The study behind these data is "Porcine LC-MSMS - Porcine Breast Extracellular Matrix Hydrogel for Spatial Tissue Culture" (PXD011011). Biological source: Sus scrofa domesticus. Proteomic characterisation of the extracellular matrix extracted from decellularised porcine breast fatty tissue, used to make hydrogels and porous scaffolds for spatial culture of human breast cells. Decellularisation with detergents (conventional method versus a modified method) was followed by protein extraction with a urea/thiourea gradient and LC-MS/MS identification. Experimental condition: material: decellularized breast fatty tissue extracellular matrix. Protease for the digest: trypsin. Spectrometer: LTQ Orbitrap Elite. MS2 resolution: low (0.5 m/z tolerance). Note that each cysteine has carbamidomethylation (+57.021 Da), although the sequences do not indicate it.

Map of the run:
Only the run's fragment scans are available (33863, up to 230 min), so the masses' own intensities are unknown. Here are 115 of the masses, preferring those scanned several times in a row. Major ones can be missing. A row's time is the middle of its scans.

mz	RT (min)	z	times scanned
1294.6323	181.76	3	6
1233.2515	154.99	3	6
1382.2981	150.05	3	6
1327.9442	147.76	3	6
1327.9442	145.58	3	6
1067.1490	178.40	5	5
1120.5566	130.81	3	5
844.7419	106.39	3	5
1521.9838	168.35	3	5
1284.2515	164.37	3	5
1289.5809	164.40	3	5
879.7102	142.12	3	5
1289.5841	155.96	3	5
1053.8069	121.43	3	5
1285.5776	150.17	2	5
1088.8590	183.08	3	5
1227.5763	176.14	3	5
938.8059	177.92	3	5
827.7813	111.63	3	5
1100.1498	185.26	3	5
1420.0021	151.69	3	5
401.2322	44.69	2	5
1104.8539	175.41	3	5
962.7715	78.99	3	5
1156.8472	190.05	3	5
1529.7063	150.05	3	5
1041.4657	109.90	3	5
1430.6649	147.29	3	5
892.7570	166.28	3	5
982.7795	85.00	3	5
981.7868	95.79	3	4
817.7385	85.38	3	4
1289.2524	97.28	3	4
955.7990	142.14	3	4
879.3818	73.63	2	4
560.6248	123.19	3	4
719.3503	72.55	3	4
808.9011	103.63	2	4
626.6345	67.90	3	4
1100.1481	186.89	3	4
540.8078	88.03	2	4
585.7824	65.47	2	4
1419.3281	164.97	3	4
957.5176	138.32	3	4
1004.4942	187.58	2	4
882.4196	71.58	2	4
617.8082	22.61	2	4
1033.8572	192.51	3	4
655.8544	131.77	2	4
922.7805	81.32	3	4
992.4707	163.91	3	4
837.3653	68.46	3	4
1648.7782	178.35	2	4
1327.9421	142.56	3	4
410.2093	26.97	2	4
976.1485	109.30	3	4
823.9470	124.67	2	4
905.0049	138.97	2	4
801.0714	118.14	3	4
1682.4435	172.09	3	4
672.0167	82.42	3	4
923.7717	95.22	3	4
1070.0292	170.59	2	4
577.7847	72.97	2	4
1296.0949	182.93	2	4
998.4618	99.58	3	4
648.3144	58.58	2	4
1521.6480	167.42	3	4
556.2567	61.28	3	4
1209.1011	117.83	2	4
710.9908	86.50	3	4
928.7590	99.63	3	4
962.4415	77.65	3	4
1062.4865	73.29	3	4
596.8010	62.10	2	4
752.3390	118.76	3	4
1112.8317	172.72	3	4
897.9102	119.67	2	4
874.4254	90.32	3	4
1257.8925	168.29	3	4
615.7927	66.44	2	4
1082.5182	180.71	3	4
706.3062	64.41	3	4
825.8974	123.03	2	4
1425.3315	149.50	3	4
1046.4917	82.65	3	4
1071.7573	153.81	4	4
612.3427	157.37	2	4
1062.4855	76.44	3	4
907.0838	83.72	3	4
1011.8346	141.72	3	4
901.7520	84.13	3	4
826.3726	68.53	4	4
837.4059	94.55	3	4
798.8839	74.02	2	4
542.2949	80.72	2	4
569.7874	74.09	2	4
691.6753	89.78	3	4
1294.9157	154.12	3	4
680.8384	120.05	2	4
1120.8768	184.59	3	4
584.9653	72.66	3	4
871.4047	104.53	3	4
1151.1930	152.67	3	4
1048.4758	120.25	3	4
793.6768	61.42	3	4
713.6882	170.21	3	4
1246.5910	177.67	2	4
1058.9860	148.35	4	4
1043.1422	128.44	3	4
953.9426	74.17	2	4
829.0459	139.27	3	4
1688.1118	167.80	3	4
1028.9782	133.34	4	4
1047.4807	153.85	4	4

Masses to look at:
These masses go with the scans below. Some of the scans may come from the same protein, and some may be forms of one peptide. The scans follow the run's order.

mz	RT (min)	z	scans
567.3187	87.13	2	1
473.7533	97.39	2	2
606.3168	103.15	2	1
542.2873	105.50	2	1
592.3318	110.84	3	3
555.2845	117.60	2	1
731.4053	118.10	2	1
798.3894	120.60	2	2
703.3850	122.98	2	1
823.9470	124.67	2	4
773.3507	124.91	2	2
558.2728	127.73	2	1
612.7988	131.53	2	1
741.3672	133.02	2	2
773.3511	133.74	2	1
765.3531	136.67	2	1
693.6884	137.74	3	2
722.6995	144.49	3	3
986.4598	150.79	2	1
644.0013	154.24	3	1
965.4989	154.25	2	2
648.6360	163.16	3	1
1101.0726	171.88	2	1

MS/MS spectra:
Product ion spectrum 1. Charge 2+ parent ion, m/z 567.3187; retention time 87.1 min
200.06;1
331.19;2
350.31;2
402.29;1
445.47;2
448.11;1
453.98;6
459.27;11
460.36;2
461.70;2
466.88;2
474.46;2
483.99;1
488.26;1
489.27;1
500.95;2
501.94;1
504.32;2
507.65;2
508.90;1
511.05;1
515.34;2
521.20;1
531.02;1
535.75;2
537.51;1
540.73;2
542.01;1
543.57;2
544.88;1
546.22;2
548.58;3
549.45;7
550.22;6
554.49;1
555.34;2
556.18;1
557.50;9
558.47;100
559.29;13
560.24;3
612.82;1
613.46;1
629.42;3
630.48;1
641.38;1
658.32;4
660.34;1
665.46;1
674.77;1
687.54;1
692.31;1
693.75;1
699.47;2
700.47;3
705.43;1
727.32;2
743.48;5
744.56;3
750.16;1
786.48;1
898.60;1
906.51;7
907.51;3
ID: QVYNAVGALAK (99%)
Protein: Myosin-1 (MYH1, Q9TV61) (or a close relative)
Peak assignments:
* 459.27 = y5
* 629.42 = y7
* 743.48 = y8
* 906.51 = y9
* 453.98 = y9^2
* 658.32 = b6-NH3
* 460.36 = y5 13C
* 630.48 = y7 13C
* 744.56 = y8 13C
* 907.51 = y9 13C

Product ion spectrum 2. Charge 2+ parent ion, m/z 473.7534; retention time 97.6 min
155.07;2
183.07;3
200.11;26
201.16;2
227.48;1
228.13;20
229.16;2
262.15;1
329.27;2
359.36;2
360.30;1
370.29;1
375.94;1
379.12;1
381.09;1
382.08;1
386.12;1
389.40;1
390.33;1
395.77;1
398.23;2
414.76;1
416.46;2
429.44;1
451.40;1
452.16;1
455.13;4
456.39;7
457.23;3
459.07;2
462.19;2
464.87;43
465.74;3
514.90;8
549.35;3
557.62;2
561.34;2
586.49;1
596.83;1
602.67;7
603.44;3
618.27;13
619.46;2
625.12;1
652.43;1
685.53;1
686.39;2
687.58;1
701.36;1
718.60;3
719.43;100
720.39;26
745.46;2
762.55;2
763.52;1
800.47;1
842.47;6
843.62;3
ID: NITGWLDK (99%)
Protein: Myosin-1 (MYH1, Q9TV61) (or a close relative)
Peak assignments:
* 618.27 = y5
* 719.43 = y6
* 228.13 = b2
* 329.27 = b3
* 200.11 = a2
* 464.87 = precursor-H2O^2
* 619.46 = y5 13C
* 720.39 = y6 13C

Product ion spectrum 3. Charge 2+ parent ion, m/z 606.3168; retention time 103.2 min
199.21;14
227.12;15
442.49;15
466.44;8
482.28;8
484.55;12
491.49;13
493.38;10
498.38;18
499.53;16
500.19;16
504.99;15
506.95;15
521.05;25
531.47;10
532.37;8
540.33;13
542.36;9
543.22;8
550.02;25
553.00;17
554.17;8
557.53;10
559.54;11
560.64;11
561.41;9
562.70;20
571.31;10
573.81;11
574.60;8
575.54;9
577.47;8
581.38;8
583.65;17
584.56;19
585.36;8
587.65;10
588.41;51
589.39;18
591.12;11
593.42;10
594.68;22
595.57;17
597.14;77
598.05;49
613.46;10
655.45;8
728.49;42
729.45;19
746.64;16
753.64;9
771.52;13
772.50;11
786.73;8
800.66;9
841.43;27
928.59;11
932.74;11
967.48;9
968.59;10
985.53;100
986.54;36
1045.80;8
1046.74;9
ID: LLGSIDIDHTQ (99%)
Protein: Myosin-1 (MYH1, Q9TV61) (or a close relative)
Peak assignments:
* 500.19 = y4
* 613.46 = y5
* 728.49 = y6
* 841.43 = y7
* 928.59 = y8
* 985.53 = y9
* 493.38 = y9^2
* 550.02 = y10^2
* 227.12 = b2
* 482.28 = y4-H2O
* 967.48 = y9-H2O
* 581.38 = b6-H2O
* 199.21 = a2
* 597.14 = precursor-H2O^2
* 729.45 = y6 13C
* 986.54 = y9 13C

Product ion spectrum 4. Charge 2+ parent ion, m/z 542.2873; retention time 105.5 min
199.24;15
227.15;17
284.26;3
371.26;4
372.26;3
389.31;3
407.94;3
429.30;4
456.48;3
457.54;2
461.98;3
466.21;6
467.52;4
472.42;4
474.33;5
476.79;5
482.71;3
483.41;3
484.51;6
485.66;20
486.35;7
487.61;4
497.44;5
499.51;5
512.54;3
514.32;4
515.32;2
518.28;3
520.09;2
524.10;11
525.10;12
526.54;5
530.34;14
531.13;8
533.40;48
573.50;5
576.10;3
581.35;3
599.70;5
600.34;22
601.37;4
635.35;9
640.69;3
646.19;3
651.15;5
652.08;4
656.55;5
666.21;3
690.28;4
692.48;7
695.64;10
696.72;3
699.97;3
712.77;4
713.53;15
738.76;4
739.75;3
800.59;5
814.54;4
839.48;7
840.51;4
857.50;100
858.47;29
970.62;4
Against scan 3, this peptide measures about 128.06 Da lighter. The peaks in common include scan 3's b2. Moved by the same mass: that scan's y6 to 600.34 (y5 here), y7 to 713.53 (y6 here), y8 to 800.59 (y7 here), y9 to 857.50 (y8 here).
ID: LLGSIDIDHT (99%)
Protein: Myosin-1 (MYH1, Q9TV61) (or a close relative)
Peak assignments:
* 600.34 = y5
* 713.53 = y6
* 800.59 = y7
* 857.50 = y8
* 970.62 = y9
* 227.15 = b2
* 284.26 = b3
* 371.26 = b4
* 484.51 = b5
* 839.48 = y8-H2O
* 199.24 = a2
* 485.66 = y4 or y9^2
* 695.64 = y6-H2O or b7-NH3
* 533.40 = precursor-H2O^2
* 601.37 = y5 13C
* 840.51 = y8-H2O 13C
* 858.47 = y8 13C

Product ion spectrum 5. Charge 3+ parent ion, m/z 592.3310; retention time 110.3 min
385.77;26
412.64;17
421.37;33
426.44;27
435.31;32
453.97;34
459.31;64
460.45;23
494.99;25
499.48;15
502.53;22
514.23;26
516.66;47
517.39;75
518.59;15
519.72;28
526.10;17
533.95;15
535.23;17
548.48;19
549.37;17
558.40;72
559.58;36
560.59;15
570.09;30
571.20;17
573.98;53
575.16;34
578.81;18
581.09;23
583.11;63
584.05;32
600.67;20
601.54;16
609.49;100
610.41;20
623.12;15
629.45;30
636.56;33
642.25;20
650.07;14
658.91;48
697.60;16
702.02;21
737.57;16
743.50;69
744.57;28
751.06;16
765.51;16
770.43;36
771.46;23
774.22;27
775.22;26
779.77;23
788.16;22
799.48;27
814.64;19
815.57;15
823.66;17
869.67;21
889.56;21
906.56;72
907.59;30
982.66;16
Relative to scan 1, the neutral mass is about 641.35 Da heavier. Recurring here: that scan's y5, y7, y8, y9 and y9^2.
ID: KGQTVQQVYNAVGALAK (99%)
Protein: Myosin-1 (MYH1, Q9TV61) (or a close relative)
Peak assignments:
* 459.31 = y5
* 558.40 = y6
* 629.45 = y7
* 743.50 = y8
* 906.56 = y9
* 453.97 = y9^2
* 770.43 = b7
* 385.77 = b7^2
* 435.31 = b8^2
* 516.66 = b9^2
* 573.98 = b10^2
* 609.49 = b11^2
* 658.91 = b12^2
* 460.45 = y5 13C
* 744.57 = y8 13C
* 907.59 = y9 13C

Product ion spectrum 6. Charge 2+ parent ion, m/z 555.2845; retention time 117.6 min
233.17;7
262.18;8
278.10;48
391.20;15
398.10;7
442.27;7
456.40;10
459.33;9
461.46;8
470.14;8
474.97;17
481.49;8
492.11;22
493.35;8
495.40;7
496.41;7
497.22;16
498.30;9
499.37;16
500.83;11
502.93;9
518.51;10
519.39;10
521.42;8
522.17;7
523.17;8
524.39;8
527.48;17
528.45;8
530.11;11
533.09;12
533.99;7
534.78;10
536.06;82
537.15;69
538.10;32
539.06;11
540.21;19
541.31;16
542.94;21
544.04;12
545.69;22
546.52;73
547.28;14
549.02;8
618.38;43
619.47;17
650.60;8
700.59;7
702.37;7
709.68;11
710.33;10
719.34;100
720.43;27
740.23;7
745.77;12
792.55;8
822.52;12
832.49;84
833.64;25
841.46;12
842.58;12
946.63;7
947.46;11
Relative to scan 2, the neutral mass is about 163.06 Da heavier. Recurring here: that scan's y5 and y6. Shifted by that mass: scan 2's b2 to 391.20 (b3 here), b3 to 492.11 (b4 here).
ID: YNITGWLDK (99%)
Protein: Myosin-1 (MYH1, Q9TV61) (or a close relative)
Peak assignments:
* 262.18 = y2
* 618.38 = y5
* 719.34 = y6
* 832.49 = y7
* 946.63 = y8
* 278.10 = b2
* 391.20 = b3
* 492.11 = b4
* 702.37 = y6-NH3
* 546.52 = precursor-H2O^2
* 619.47 = y5 13C
* 720.43 = y6 13C
* 833.64 = y7 13C

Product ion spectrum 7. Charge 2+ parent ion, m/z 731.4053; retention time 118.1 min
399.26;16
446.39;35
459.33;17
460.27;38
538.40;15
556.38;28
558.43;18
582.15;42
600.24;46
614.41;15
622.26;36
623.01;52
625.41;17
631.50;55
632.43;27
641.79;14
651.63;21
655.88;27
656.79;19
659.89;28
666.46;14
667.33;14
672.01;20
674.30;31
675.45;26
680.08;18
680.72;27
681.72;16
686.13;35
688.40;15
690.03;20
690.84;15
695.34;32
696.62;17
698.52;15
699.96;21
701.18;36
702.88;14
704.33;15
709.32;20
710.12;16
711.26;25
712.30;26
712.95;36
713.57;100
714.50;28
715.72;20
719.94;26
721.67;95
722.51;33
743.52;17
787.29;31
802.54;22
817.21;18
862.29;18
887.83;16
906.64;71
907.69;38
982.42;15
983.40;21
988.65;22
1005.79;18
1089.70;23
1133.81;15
Compared with scan 5, this peptide measures about 313.18 Da lighter. Shared peaks include scan 5's y5, y6, y8 and y9.
ID: TVQQVYNAVGALAK (99%)
Protein: Myosin-1 (MYH1, Q9TV61) (or a close relative)
Peak assignments:
* 459.33 = y5
* 558.43 = y6
* 743.52 = y8
* 906.64 = y9
* 1133.81 = y11
* 631.50 = y12^2
* 556.38 = b5
* 538.40 = b5-H2O
* 907.69 = y9 13C

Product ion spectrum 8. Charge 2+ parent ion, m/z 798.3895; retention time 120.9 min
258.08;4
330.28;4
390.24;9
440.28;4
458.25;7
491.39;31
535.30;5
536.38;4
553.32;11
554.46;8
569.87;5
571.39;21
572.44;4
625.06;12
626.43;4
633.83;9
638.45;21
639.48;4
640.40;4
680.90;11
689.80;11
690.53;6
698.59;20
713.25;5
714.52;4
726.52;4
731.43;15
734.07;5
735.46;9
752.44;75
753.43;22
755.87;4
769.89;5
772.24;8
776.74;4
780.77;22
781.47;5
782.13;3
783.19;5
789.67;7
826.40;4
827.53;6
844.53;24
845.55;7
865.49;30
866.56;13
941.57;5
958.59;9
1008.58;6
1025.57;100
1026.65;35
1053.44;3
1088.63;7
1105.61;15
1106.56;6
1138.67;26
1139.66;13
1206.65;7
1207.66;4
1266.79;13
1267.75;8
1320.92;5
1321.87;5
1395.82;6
ID: SLEQLCINFTNEK (99%)
Protein: Myosin-1 (MYH1, Q9TV61) (or a close relative)
Peak assignments:
* 390.24 = y3
* 491.39 = y4
* 638.45 = y5
* 752.44 = y6
* 865.49 = y7
* 1025.57 = y8
* 1138.67 = y9
* 569.87 = y9^2
* 1266.79 = y10
* 633.83 = y10^2
* 1395.82 = y11
* 698.59 = y11^2
* 330.28 = b3
* 458.25 = b4
* 571.39 = b5
* 731.43 = b6
* 844.53 = b7
* 958.59 = b8
* 1105.61 = b9
* 1206.65 = b10
* 735.46 = y6-NH3
* 1008.58 = y8-NH3
* 625.06 = y10-H2O^2
* 440.28 = b4-H2O
* 553.32 = b5-H2O
* 714.52 = b6-NH3
* 827.53 = b7-NH3
* 941.57 = b8-NH3
* 1088.63 = b9-NH3
* 789.67 = precursor-H2O^2
* 572.44 = b5 13C
* 639.48 = y5 13C
* 753.43 = y6 13C
* 845.55 = b7 13C
* 866.56 = y7 13C
* 1026.65 = y8 13C
* 1106.56 = b9 13C
* 1139.66 = y9 13C
* 1207.66 = b10 13C
* 1267.75 = y10 13C

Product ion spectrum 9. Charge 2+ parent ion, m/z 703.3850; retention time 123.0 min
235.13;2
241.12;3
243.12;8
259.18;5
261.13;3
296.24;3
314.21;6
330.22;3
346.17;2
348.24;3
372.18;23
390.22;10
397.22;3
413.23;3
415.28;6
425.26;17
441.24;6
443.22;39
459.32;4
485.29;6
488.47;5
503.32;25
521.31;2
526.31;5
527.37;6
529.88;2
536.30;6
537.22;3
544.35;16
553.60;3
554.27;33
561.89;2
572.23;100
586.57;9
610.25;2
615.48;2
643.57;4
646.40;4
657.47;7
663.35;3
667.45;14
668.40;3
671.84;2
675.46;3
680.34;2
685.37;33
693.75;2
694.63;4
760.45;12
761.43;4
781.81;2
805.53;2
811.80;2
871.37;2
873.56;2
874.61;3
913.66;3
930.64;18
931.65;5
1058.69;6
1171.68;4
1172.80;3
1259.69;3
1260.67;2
ID: AYLQGLNSADLLK (99%)
Protein: Myosin-1 (MYH1, Q9TV61) (or a close relative)
Peak assignments:
* 488.47 = y4
* 873.56 = y8
* 930.64 = y9
* 1058.69 = y10
* 529.88 = y10^2
* 1171.68 = y11
* 586.57 = y11^2
* 235.13 = b2
* 348.24 = b3
* 1259.69 = b12
* 913.66 = y9-NH3
* 330.22 = b3-H2O
* 459.32 = b4-NH3
* 372.18 = y7-H2O^2 or y7-NH3^2
* 760.45 = y7 or b7
* 931.65 = y9 13C
* 1172.80 = y11 13C
* 1260.67 = b12 13C

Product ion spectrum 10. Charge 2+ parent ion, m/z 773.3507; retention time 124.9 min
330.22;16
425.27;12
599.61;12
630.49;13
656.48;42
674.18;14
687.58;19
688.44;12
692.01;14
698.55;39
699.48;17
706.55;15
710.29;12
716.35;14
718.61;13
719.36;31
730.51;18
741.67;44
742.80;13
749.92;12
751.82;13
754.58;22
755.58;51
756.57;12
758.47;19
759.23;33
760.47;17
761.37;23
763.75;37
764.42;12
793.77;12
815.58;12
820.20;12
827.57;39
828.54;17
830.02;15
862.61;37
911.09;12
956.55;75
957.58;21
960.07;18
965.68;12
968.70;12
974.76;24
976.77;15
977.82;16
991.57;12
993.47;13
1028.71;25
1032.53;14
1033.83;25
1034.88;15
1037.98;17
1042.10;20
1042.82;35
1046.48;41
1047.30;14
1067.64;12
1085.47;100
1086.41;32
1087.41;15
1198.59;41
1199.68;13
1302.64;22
ID: FSILEEECM[Oxidation]FPK (95%)
Protein: Myosin-1 (MYH1, Q9TV61) (or a close relative)
Peak assignments:
* 698.55 = y5
* 827.57 = y6
* 956.55 = y7
* 1085.47 = y8
* 1198.59 = y9
* 656.48 = y10^2
* 719.36 = b6
* 1302.64 = b10
* 330.22 = b3-H2O
* 764.42 = precursor-H2O^2
* 699.48 = y5 13C
* 828.54 = y6 13C
* 957.58 = y7 13C
* 1086.41 = y8 13C
* 1199.68 = y9 13C

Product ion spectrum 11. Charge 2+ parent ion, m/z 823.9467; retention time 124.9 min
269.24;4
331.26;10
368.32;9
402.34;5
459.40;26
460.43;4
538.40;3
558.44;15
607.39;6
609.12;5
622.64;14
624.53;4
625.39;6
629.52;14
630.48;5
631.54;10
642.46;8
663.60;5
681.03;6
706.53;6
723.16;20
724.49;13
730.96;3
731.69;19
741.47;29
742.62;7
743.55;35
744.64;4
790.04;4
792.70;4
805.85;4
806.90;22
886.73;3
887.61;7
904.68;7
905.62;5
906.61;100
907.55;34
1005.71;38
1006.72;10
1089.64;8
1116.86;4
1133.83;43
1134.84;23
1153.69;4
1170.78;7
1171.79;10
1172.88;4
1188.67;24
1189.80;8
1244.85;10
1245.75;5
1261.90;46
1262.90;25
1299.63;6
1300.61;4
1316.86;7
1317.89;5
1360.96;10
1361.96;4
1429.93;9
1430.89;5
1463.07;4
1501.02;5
Compared with scan 5, this peptide measures about 128.09 Da lighter. Shared peaks include scan 5's y5, y6, y7, y8 and y9. Moved by the same mass: scan 5's b7 to 642.46 (b6 here).
ID: GQTVQQVYNAVGALAK (99%)
Protein: Myosin-1 (MYH1, Q9TV61) (or a close relative)
Peak assignments:
* 331.26 = y3
* 402.34 = y4
* 459.40 = y5
* 558.44 = y6
* 629.52 = y7
* 743.55 = y8
* 906.61 = y9
* 1005.71 = y10
* 1133.83 = y11
* 1261.90 = y12
* 631.54 = y12^2
* 1360.96 = y13
* 681.03 = y13^2
* 731.69 = y14^2
* 642.46 = b6
* 741.47 = b7
* 904.68 = b8
* 1089.64 = b10
* 1188.67 = b11
* 1245.75 = b12
* 1316.86 = b13
* 1429.93 = b14
* 1501.02 = b15
* 1244.85 = y12-NH3
* 269.24 = b3-H2O
* 368.32 = b4-H2O
* 624.53 = b6-H2O
* 625.39 = b6-NH3
* 724.49 = b7-NH3
* 887.61 = b8-NH3
* 1170.78 = b11-H2O
* 1171.79 = b11-NH3
* 460.43 = y5 13C
* 630.48 = y7 13C
* 742.62 = b7 13C
* 744.64 = y8 13C
* 905.62 = b8 13C
* 907.55 = y9 13C
* 1006.72 = y10 13C
* 1134.84 = y11 13C
* 1172.88 = b11-NH3 13C
* 1189.80 = b11 13C
* 1262.90 = y12 13C
* 1317.89 = b13 13C
* 1361.96 = y13 13C
* 1430.89 = b14 13C

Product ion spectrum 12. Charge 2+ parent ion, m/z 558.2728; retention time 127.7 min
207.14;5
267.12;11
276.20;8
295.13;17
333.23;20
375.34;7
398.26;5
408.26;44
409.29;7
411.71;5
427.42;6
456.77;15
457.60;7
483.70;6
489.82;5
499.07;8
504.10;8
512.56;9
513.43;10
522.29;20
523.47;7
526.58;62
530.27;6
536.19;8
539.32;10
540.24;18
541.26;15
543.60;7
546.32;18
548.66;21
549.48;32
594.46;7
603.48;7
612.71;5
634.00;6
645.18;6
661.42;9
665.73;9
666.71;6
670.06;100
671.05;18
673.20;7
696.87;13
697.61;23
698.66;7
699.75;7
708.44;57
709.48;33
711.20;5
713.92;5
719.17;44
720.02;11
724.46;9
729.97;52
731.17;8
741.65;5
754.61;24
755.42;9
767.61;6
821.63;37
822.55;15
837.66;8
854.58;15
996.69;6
ID: no peptide assigned

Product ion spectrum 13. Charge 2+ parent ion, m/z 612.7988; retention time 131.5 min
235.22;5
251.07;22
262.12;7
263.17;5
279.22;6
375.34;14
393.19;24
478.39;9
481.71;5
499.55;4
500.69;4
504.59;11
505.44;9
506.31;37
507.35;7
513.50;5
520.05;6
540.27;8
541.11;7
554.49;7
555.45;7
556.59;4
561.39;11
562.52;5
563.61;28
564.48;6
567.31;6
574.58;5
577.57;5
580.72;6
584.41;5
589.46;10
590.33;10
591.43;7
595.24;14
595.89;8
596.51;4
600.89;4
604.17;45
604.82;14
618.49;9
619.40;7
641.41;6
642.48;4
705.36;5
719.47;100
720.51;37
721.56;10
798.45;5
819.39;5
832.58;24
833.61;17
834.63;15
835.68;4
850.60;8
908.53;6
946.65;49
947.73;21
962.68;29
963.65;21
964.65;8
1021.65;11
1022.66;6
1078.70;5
Compared with scan 6, the neutral mass is about 115.03 Da heavier. The peaks in common include scan 6's y5, y6, y7 and y8. Moved by the same mass: that scan's b2 to 393.19 (b3 here), b3 to 506.31 (b4 here).
ID: DYNITGWLDK (99%)
Protein: Myosin-1 (MYH1, Q9TV61) (or a close relative)
Peak assignments:
* 375.34 = y3
* 561.39 = y4
* 618.49 = y5
* 719.47 = y6
* 832.58 = y7
* 946.65 = y8
* 279.22 = b2
* 393.19 = b3
* 506.31 = b4
* 850.60 = b7
* 1078.70 = b9
* 589.46 = b5-H2O
* 590.33 = b5-NH3
* 251.07 = a2
* 478.39 = a4
* 604.17 = precursor-H2O^2
* 507.35 = b4 13C
* 562.52 = y4 13C
* 720.51 = y6 13C
* 947.73 = y8 13C

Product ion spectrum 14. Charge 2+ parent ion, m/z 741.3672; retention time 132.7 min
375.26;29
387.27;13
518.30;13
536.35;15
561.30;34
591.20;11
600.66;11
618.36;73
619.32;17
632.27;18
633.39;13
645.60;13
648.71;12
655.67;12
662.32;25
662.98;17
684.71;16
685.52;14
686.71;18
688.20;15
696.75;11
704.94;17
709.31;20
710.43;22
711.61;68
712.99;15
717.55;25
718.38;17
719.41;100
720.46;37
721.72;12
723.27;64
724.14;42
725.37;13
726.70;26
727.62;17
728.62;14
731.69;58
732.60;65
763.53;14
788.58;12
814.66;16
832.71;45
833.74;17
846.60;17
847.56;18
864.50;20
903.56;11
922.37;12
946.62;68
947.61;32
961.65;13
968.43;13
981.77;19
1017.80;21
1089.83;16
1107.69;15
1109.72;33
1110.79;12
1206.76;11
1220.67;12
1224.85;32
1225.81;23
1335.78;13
Against scan 13, this peptide measures about 257.14 Da heavier. Shared peaks include scan 13's y3, y4, y5, y6, y7 and y8. Shifted by that mass: that scan's b2 to 536.35 (b5 here), b4 to 763.53 (b7 here), b7 to 1107.69 (b10 here), b9 to 1335.78 (b12 here).
ID: GTVDYNITGWLDK (99%)
Protein: Myosin-1 (MYH1, Q9TV61) (or a close relative)
Peak assignments:
* 375.26 = y3
* 561.30 = y4
* 618.36 = y5
* 719.41 = y6
* 832.71 = y7
* 946.62 = y8
* 1109.72 = y9
* 1224.85 = y10
* 712.99 = y12^2
* 536.35 = b5
* 763.53 = b7
* 864.50 = b8
* 1107.69 = b10
* 1220.67 = b11
* 1335.78 = b12
* 518.30 = b5-H2O
* 632.27 = b6-H2O
* 846.60 = b8-H2O
* 847.56 = b8-NH3
* 903.56 = b9-H2O
* 732.60 = precursor-H2O^2
* 619.32 = y5 13C
* 720.46 = y6 13C
* 833.74 = y7 13C
* 947.61 = y8 13C
* 1110.79 = y9 13C
* 1225.81 = y10 13C

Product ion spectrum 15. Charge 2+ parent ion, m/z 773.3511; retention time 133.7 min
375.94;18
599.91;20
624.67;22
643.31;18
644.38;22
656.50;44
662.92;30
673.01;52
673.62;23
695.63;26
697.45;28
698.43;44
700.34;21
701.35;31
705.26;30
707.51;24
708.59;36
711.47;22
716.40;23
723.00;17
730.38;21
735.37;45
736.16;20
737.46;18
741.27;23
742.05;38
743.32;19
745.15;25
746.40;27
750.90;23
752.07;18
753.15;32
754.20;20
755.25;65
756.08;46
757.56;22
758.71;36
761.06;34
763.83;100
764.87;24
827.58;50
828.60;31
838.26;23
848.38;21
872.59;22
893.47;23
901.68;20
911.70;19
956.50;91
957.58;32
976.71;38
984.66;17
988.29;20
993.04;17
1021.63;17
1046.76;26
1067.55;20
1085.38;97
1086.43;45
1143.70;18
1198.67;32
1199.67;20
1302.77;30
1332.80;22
The same precursor as scan 10, but 9 min later. The peaks in common include that scan's b10, y5, y6, y7, y8, y9 and y10^2.
ID: FSILEEECM[Oxidation]FPK (95%)
Protein: Myosin-1 (MYH1, Q9TV61) (or a close relative)
Peak assignments:
* 698.43 = y5
* 827.58 = y6
* 956.50 = y7
* 1085.38 = y8
* 1198.67 = y9
* 599.91 = y9^2
* 656.50 = y10^2
* 848.38 = b7
* 1302.77 = b10
* 1067.55 = y8-H2O
* 828.60 = y6 13C
* 957.58 = y7 13C
* 1086.43 = y8 13C
* 1199.67 = y9 13C

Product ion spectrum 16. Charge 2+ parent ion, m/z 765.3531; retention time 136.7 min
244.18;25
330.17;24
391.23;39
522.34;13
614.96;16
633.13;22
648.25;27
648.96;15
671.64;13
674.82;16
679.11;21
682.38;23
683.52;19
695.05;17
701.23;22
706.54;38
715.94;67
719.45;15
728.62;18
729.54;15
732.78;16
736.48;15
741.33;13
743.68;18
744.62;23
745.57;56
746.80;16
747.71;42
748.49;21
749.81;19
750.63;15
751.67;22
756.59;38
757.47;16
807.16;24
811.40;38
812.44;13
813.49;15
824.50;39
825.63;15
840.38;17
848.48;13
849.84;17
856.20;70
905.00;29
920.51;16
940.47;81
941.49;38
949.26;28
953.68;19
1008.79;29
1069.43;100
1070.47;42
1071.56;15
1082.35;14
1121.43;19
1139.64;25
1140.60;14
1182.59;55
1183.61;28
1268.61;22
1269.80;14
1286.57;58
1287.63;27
Against scan 10, the neutral mass is about 16.00 Da lighter. Recurring here: that scan's b6. Shifted by that mass: scan 10's b10 to 1286.57, y5 to 682.38, y6 to 811.40, y7 to 940.47, y8 to 1069.43.
ID: FSILEEECMFPK (99%)
Protein: Myosin-1 (MYH1, Q9TV61) (or a close relative)
Peak assignments:
* 244.18 = y2
* 391.23 = y3
* 522.34 = y4
* 682.38 = y5
* 811.40 = y6
* 940.47 = y7
* 1069.43 = y8
* 1182.59 = y9
* 719.45 = b6
* 848.48 = b7
* 1139.64 = b9
* 1286.57 = b10
* 330.17 = b3-H2O
* 1121.43 = b9-H2O
* 1268.61 = b10-H2O
* 756.59 = precursor-H2O^2
* 812.44 = y6 13C
* 941.49 = y7 13C
* 1070.47 = y8 13C
* 1140.60 = b9 13C
* 1183.61 = y9 13C
* 1269.80 = b10-H2O 13C
* 1287.63 = b10 13C

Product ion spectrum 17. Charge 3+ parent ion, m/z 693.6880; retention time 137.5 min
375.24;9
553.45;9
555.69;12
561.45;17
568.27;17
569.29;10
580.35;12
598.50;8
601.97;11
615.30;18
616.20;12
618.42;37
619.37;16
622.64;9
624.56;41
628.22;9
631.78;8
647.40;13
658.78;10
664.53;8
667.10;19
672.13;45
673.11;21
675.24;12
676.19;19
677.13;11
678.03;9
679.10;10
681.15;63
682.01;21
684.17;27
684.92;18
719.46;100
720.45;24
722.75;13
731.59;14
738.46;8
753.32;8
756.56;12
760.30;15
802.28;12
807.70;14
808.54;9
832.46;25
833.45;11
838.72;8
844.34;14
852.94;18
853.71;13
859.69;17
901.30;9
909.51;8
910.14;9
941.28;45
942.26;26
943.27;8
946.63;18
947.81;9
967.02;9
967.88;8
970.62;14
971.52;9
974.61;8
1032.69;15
Against scan 14, the neutral mass is about 597.32 Da heavier. Shared peaks include that scan's y3, y4, y5, y6, y7 and y8.
ID: LIHYAGTVDYNITGWLDK (99%)
Protein: Myosin-1 (MYH1, Q9TV61) (or a close relative)
Peak assignments:
* 375.24 = y3
* 561.45 = y4
* 618.42 = y5
* 719.46 = y6
* 832.46 = y7
* 946.63 = y8
* 555.69 = y9^2
* 598.50 = b5
* 756.56 = b7
* 970.62 = b9
* 624.56 = b11^2
* 681.15 = b12^2
* 731.59 = b13^2
* 760.30 = b14^2
* 852.94 = b15^2
* 909.51 = b16^2
* 967.02 = b17^2
* 738.46 = b7-H2O
* 672.13 = b12-H2O^2
* 619.37 = y5 13C
* 720.45 = y6 13C
* 833.45 = y7 13C
* 947.81 = y8 13C
* 971.52 = b9 13C

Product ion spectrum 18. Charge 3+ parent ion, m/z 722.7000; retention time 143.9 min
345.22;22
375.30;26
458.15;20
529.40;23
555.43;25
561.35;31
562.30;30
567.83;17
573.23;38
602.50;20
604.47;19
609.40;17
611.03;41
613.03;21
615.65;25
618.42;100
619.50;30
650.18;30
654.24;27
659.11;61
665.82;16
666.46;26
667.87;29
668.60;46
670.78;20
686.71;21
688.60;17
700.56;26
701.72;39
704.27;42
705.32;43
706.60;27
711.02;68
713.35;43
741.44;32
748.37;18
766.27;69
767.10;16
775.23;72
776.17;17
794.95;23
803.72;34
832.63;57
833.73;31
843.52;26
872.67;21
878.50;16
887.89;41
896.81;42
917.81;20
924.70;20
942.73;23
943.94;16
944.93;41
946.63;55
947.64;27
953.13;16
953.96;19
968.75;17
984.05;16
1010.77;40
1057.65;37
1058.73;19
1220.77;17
Against scan 17, this peptide measures about 87.04 Da heavier. Shared peaks include scan 17's y3, y4, y5, y7, y8 and y9^2. Moved by the same mass, divided by the ion's charge: scan 17's b7 to 843.52 (b8 here), b9 to 1057.65 (b10 here), b11^2 to 667.87 (b12^2 here), b13^2 to 775.23 (b14^2 here), b14^2 to 803.72 (b15^2 here).
ID: SLIHYAGTVDYNITGWLDK (99%)
Protein: Myosin-1 (MYH1, Q9TV61) (or a close relative)
Peak assignments:
* 375.30 = y3
* 561.35 = y4
* 618.42 = y5
* 832.63 = y7
* 946.63 = y8
* 555.43 = y9^2
* 613.03 = y10^2
* 713.35 = y12^2
* 741.44 = y13^2
* 843.52 = b8
* 942.73 = b9
* 1057.65 = b10
* 529.40 = b10^2
* 1220.77 = b11
* 611.03 = b11^2
* 667.87 = b12^2
* 775.23 = b14^2
* 803.72 = b15^2
* 896.81 = b16^2
* 953.13 = b17^2
* 1010.77 = b18^2
* 659.11 = b12-H2O^2
* 619.50 = y5 13C
* 833.73 = y7 13C
* 947.64 = y8 13C
* 1058.73 = b10 13C

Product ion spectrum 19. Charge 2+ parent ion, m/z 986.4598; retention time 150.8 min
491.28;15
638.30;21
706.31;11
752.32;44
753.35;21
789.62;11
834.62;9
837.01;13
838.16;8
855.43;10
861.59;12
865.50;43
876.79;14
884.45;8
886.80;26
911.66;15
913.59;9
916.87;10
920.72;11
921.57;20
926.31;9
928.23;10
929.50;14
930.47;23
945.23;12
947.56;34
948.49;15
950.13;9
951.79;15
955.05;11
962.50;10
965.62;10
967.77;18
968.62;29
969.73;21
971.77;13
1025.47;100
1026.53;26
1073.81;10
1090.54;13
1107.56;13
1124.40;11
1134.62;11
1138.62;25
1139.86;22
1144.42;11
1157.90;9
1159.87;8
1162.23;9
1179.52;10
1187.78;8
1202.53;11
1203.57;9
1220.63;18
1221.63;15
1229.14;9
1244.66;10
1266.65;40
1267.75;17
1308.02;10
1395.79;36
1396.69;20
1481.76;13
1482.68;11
Against scan 8, this peptide measures about 376.14 Da heavier. The peaks in common include that scan's y4, y5, y6, y7, y8, y9, y10 and y11. Shifted by that mass: that scan's b3 to 706.31 (b6 here), b5 to 947.56 (b8 here), b6 to 1107.56 (b9 here), b7 to 1220.63 (b10 here), b9 to 1481.76 (b12 here).
ID: DFNSLEQLCINFTNEK (99%)
Protein: Myosin-1 (MYH1, Q9TV61) (or a close relative)
Peak assignments:
* 491.28 = y4
* 638.30 = y5
* 752.32 = y6
* 865.50 = y7
* 1025.47 = y8
* 1138.62 = y9
* 1266.65 = y10
* 1395.79 = y11
* 855.43 = y14^2
* 706.31 = b6
* 947.56 = b8
* 1107.56 = b9
* 1220.63 = b10
* 1481.76 = b12
* 929.50 = b8-H2O
* 930.47 = b8-NH3
* 1090.54 = b9-NH3
* 1202.53 = b10-H2O
* 753.35 = y6 13C
* 948.49 = b8 13C
* 1026.53 = y8 13C
* 1221.63 = b10 13C
* 1267.75 = y10 13C
* 1396.69 = y11 13C
* 1482.68 = b12 13C

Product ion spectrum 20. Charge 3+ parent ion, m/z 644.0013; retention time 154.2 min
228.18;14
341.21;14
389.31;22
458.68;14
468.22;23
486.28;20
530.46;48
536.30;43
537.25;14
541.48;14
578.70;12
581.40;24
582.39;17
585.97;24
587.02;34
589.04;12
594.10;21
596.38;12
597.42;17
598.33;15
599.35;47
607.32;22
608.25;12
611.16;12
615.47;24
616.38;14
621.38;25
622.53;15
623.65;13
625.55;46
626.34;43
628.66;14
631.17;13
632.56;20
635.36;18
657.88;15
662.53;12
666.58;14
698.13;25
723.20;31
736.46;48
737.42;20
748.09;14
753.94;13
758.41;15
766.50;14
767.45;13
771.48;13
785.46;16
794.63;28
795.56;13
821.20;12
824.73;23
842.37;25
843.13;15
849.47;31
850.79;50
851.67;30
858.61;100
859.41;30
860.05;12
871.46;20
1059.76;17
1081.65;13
ID: EDQIISANPLLEAFGNAK (99%)
Protein: Myosin-1 (MYH1, Q9TV61) (or a close relative)
Peak assignments:
* 389.31 = y4
* 536.30 = y5
* 607.32 = y6
* 736.46 = y7
* 849.47 = y8
* 1059.76 = y10
* 530.46 = y10^2
* 666.58 = y13^2
* 723.20 = y14^2
* 486.28 = b4
* 599.35 = b5
* 871.46 = b8
* 1081.65 = b10
* 541.48 = b10^2
* 662.53 = b12^2
* 698.13 = b13^2
* 771.48 = b14^2
* 468.22 = b4-H2O
* 589.04 = b11-H2O^2
* 537.25 = y5 13C
* 608.25 = y6 13C
* 737.42 = y7 13C

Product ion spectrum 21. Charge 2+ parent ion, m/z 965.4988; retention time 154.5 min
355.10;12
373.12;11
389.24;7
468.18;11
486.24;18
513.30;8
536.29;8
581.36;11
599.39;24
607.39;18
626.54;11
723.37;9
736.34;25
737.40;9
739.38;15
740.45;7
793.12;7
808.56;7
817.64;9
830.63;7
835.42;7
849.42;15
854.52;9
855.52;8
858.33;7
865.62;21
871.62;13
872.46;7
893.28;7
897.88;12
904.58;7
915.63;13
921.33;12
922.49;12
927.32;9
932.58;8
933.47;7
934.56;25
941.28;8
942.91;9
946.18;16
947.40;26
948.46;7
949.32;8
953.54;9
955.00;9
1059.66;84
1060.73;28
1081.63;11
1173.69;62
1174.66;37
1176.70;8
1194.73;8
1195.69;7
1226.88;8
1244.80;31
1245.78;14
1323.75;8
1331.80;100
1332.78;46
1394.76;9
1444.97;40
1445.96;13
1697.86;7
The same neutral mass as scan 20, in a different charge state and at about the same time. The peaks in common include scan 20's b8, b10, y4, y5, y6, y7, y8 and y10.
ID: EDQIISANPLLEAFGNAK (99%)
Protein: Myosin-1 (MYH1, Q9TV61) (or a close relative)
Peak assignments:
* 389.24 = y4
* 536.29 = y5
* 607.39 = y6
* 736.34 = y7
* 849.42 = y8
* 1059.66 = y10
* 1173.69 = y11
* 1244.80 = y12
* 1331.80 = y13
* 1444.97 = y14
* 373.12 = b3
* 486.24 = b4
* 599.39 = b5
* 871.62 = b8
* 1081.63 = b10
* 1194.73 = b11
* 1323.75 = b12
* 1394.76 = b13
* 355.10 = b3-H2O
* 468.18 = b4-H2O
* 581.36 = b5-H2O
* 739.38 = b7-H2O
* 854.52 = b8-NH3
* 1176.70 = b11-H2O
* 737.40 = y7 13C
* 872.46 = b8 13C
* 1060.73 = y10 13C
* 1174.66 = y11 13C
* 1195.69 = b11 13C
* 1245.78 = y12 13C
* 1332.78 = y13 13C
* 1445.96 = y14 13C

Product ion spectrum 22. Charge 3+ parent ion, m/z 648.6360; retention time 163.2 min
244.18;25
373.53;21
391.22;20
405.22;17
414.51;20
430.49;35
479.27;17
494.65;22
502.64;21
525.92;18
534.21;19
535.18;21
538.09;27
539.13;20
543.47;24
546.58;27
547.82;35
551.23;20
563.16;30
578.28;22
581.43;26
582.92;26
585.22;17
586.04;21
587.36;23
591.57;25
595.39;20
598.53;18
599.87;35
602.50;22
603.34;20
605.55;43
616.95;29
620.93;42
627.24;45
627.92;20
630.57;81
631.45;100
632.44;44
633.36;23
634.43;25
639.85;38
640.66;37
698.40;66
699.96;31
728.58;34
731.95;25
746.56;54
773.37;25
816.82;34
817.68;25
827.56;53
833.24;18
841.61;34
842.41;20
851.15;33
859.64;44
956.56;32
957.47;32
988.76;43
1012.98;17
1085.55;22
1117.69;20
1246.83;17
Compared with scan 15, the neutral mass is about 398.20 Da heavier. Shared peaks include scan 15's y5, y6, y7, y8 and y9^2. Shifted by that mass: that scan's b7 to 1246.83 (b11 here).
ID: PMGIFSILEEECM[Oxidation]FPK (98%)
Protein: Myosin-1 (MYH1, Q9TV61) (or a close relative)
Peak assignments:
* 244.18 = y2
* 698.40 = y5
* 827.56 = y6
* 414.51 = y6^2
* 956.56 = y7
* 1085.55 = y8
* 543.47 = y8^2
* 599.87 = y9^2
* 699.96 = y11^2
* 773.37 = y12^2
* 746.56 = b7
* 859.64 = b8
* 430.49 = b8^2
* 988.76 = b9
* 1117.69 = b10
* 1246.83 = b11
* 851.15 = b14^2

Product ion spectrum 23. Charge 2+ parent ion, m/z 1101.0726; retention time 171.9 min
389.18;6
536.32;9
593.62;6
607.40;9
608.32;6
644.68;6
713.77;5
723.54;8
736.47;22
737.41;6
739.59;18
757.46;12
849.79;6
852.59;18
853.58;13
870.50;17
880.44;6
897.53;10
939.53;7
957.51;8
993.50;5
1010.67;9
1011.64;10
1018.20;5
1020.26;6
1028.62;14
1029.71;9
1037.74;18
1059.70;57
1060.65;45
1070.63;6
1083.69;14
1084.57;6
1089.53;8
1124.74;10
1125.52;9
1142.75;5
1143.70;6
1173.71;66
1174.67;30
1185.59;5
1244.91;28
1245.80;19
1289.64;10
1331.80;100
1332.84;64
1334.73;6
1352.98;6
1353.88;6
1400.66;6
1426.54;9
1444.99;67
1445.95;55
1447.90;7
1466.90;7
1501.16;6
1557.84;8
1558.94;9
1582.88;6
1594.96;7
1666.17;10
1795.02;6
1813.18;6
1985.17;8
Relative to scan 21, this peptide measures about 271.15 Da heavier. Shared peaks include that scan's y5, y6, y7, y10, y11, y12, y13 and y14. Shifted by that mass: scan 21's b4 to 757.46 (b7 here), b5 to 870.50 (b8 here), b8 to 1142.75 (b11 here), b10 to 1352.98 (b13 here), b12 to 1594.96 (b15 here).
ID: GTLEDQIISANPLLEAFGNAK (99%)
Protein: Myosin-1 (MYH1, Q9TV61) (or a close relative)
Peak assignments:
* 389.18 = y4
* 536.32 = y5
* 607.40 = y6
* 736.47 = y7
* 1059.70 = y10
* 1173.71 = y11
* 1244.91 = y12
* 1331.80 = y13
* 1444.99 = y14
* 1557.84 = y15
* 757.46 = b7
* 870.50 = b8
* 957.51 = b9
* 1028.62 = b10
* 1142.75 = b11
* 1352.98 = b13
* 1594.96 = b15
* 1813.18 = b17
* 739.59 = b7-H2O
* 852.59 = b8-H2O
* 939.53 = b9-H2O
* 1010.67 = b10-H2O
* 1011.64 = b10-NH3
* 1124.74 = b11-H2O
* 1334.73 = b13-H2O
* 1447.90 = b14-H2O
* 1795.02 = b17-H2O
* 737.41 = y7 13C
* 1029.71 = b10 13C
* 1060.65 = y10 13C
* 1174.67 = y11 13C
* 1245.80 = y12 13C
* 1332.84 = y13 13C
* 1353.88 = b13 13C
* 1445.95 = y14 13C
* 1558.94 = y15 13C

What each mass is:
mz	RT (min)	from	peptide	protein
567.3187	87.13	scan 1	QVYNAVGALAK	MYH1 (or a close relative)
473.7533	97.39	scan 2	NITGWLDK	MYH1 (or a close relative)
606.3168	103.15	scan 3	LLGSIDIDHTQ	MYH1 (or a close relative)
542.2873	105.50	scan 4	LLGSIDIDHT	MYH1 (or a close relative)
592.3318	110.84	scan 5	KGQTVQQVYNAVGALAK	MYH1 (or a close relative)
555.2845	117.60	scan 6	YNITGWLDK	MYH1 (or a close relative)
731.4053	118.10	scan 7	TVQQVYNAVGALAK	MYH1 (or a close relative)
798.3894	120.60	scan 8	SLEQLCINFTNEK	MYH1 (or a close relative)
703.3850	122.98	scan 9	AYLQGLNSADLLK	MYH1 (or a close relative)
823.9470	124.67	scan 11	GQTVQQVYNAVGALAK	MYH1 (or a close relative)
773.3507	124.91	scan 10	FSILEEECM[Oxidation]FPK	MYH1 (or a close relative)
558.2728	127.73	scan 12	not assigned	-
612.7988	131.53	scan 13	DYNITGWLDK	MYH1 (or a close relative)
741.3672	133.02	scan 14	GTVDYNITGWLDK	MYH1 (or a close relative)
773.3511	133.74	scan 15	FSILEEECM[Oxidation]FPK	MYH1 (or a close relative)
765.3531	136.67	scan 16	FSILEEECMFPK	MYH1 (or a close relative)
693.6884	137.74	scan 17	LIHYAGTVDYNITGWLDK	MYH1 (or a close relative)
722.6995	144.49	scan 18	SLIHYAGTVDYNITGWLDK	MYH1 (or a close relative)
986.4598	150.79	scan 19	DFNSLEQLCINFTNEK	MYH1 (or a close relative)
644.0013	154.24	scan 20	EDQIISANPLLEAFGNAK	MYH1 (or a close relative)
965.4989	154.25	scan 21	EDQIISANPLLEAFGNAK	MYH1 (or a close relative)
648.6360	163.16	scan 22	PMGIFSILEEECM[Oxidation]FPK	MYH1 (or a close relative)
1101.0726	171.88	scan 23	GTLEDQIISANPLLEAFGNAK	MYH1 (or a close relative)

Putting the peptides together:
- Scans 1, 2, 3, 4, 5, 6, 7, 8, 9, 10, 11, 13, 14, 15, 16, 17, 18, 19, 20, 21, 22 and 23: 19 peptides of Myosin-1 (MYH1, Q9TV61). These scans cover residues 217-237, 388-400, 416-432, 472-487, 530-545, 581-599 and 749-759 of its 1939 residues. Each could also come from a close relative.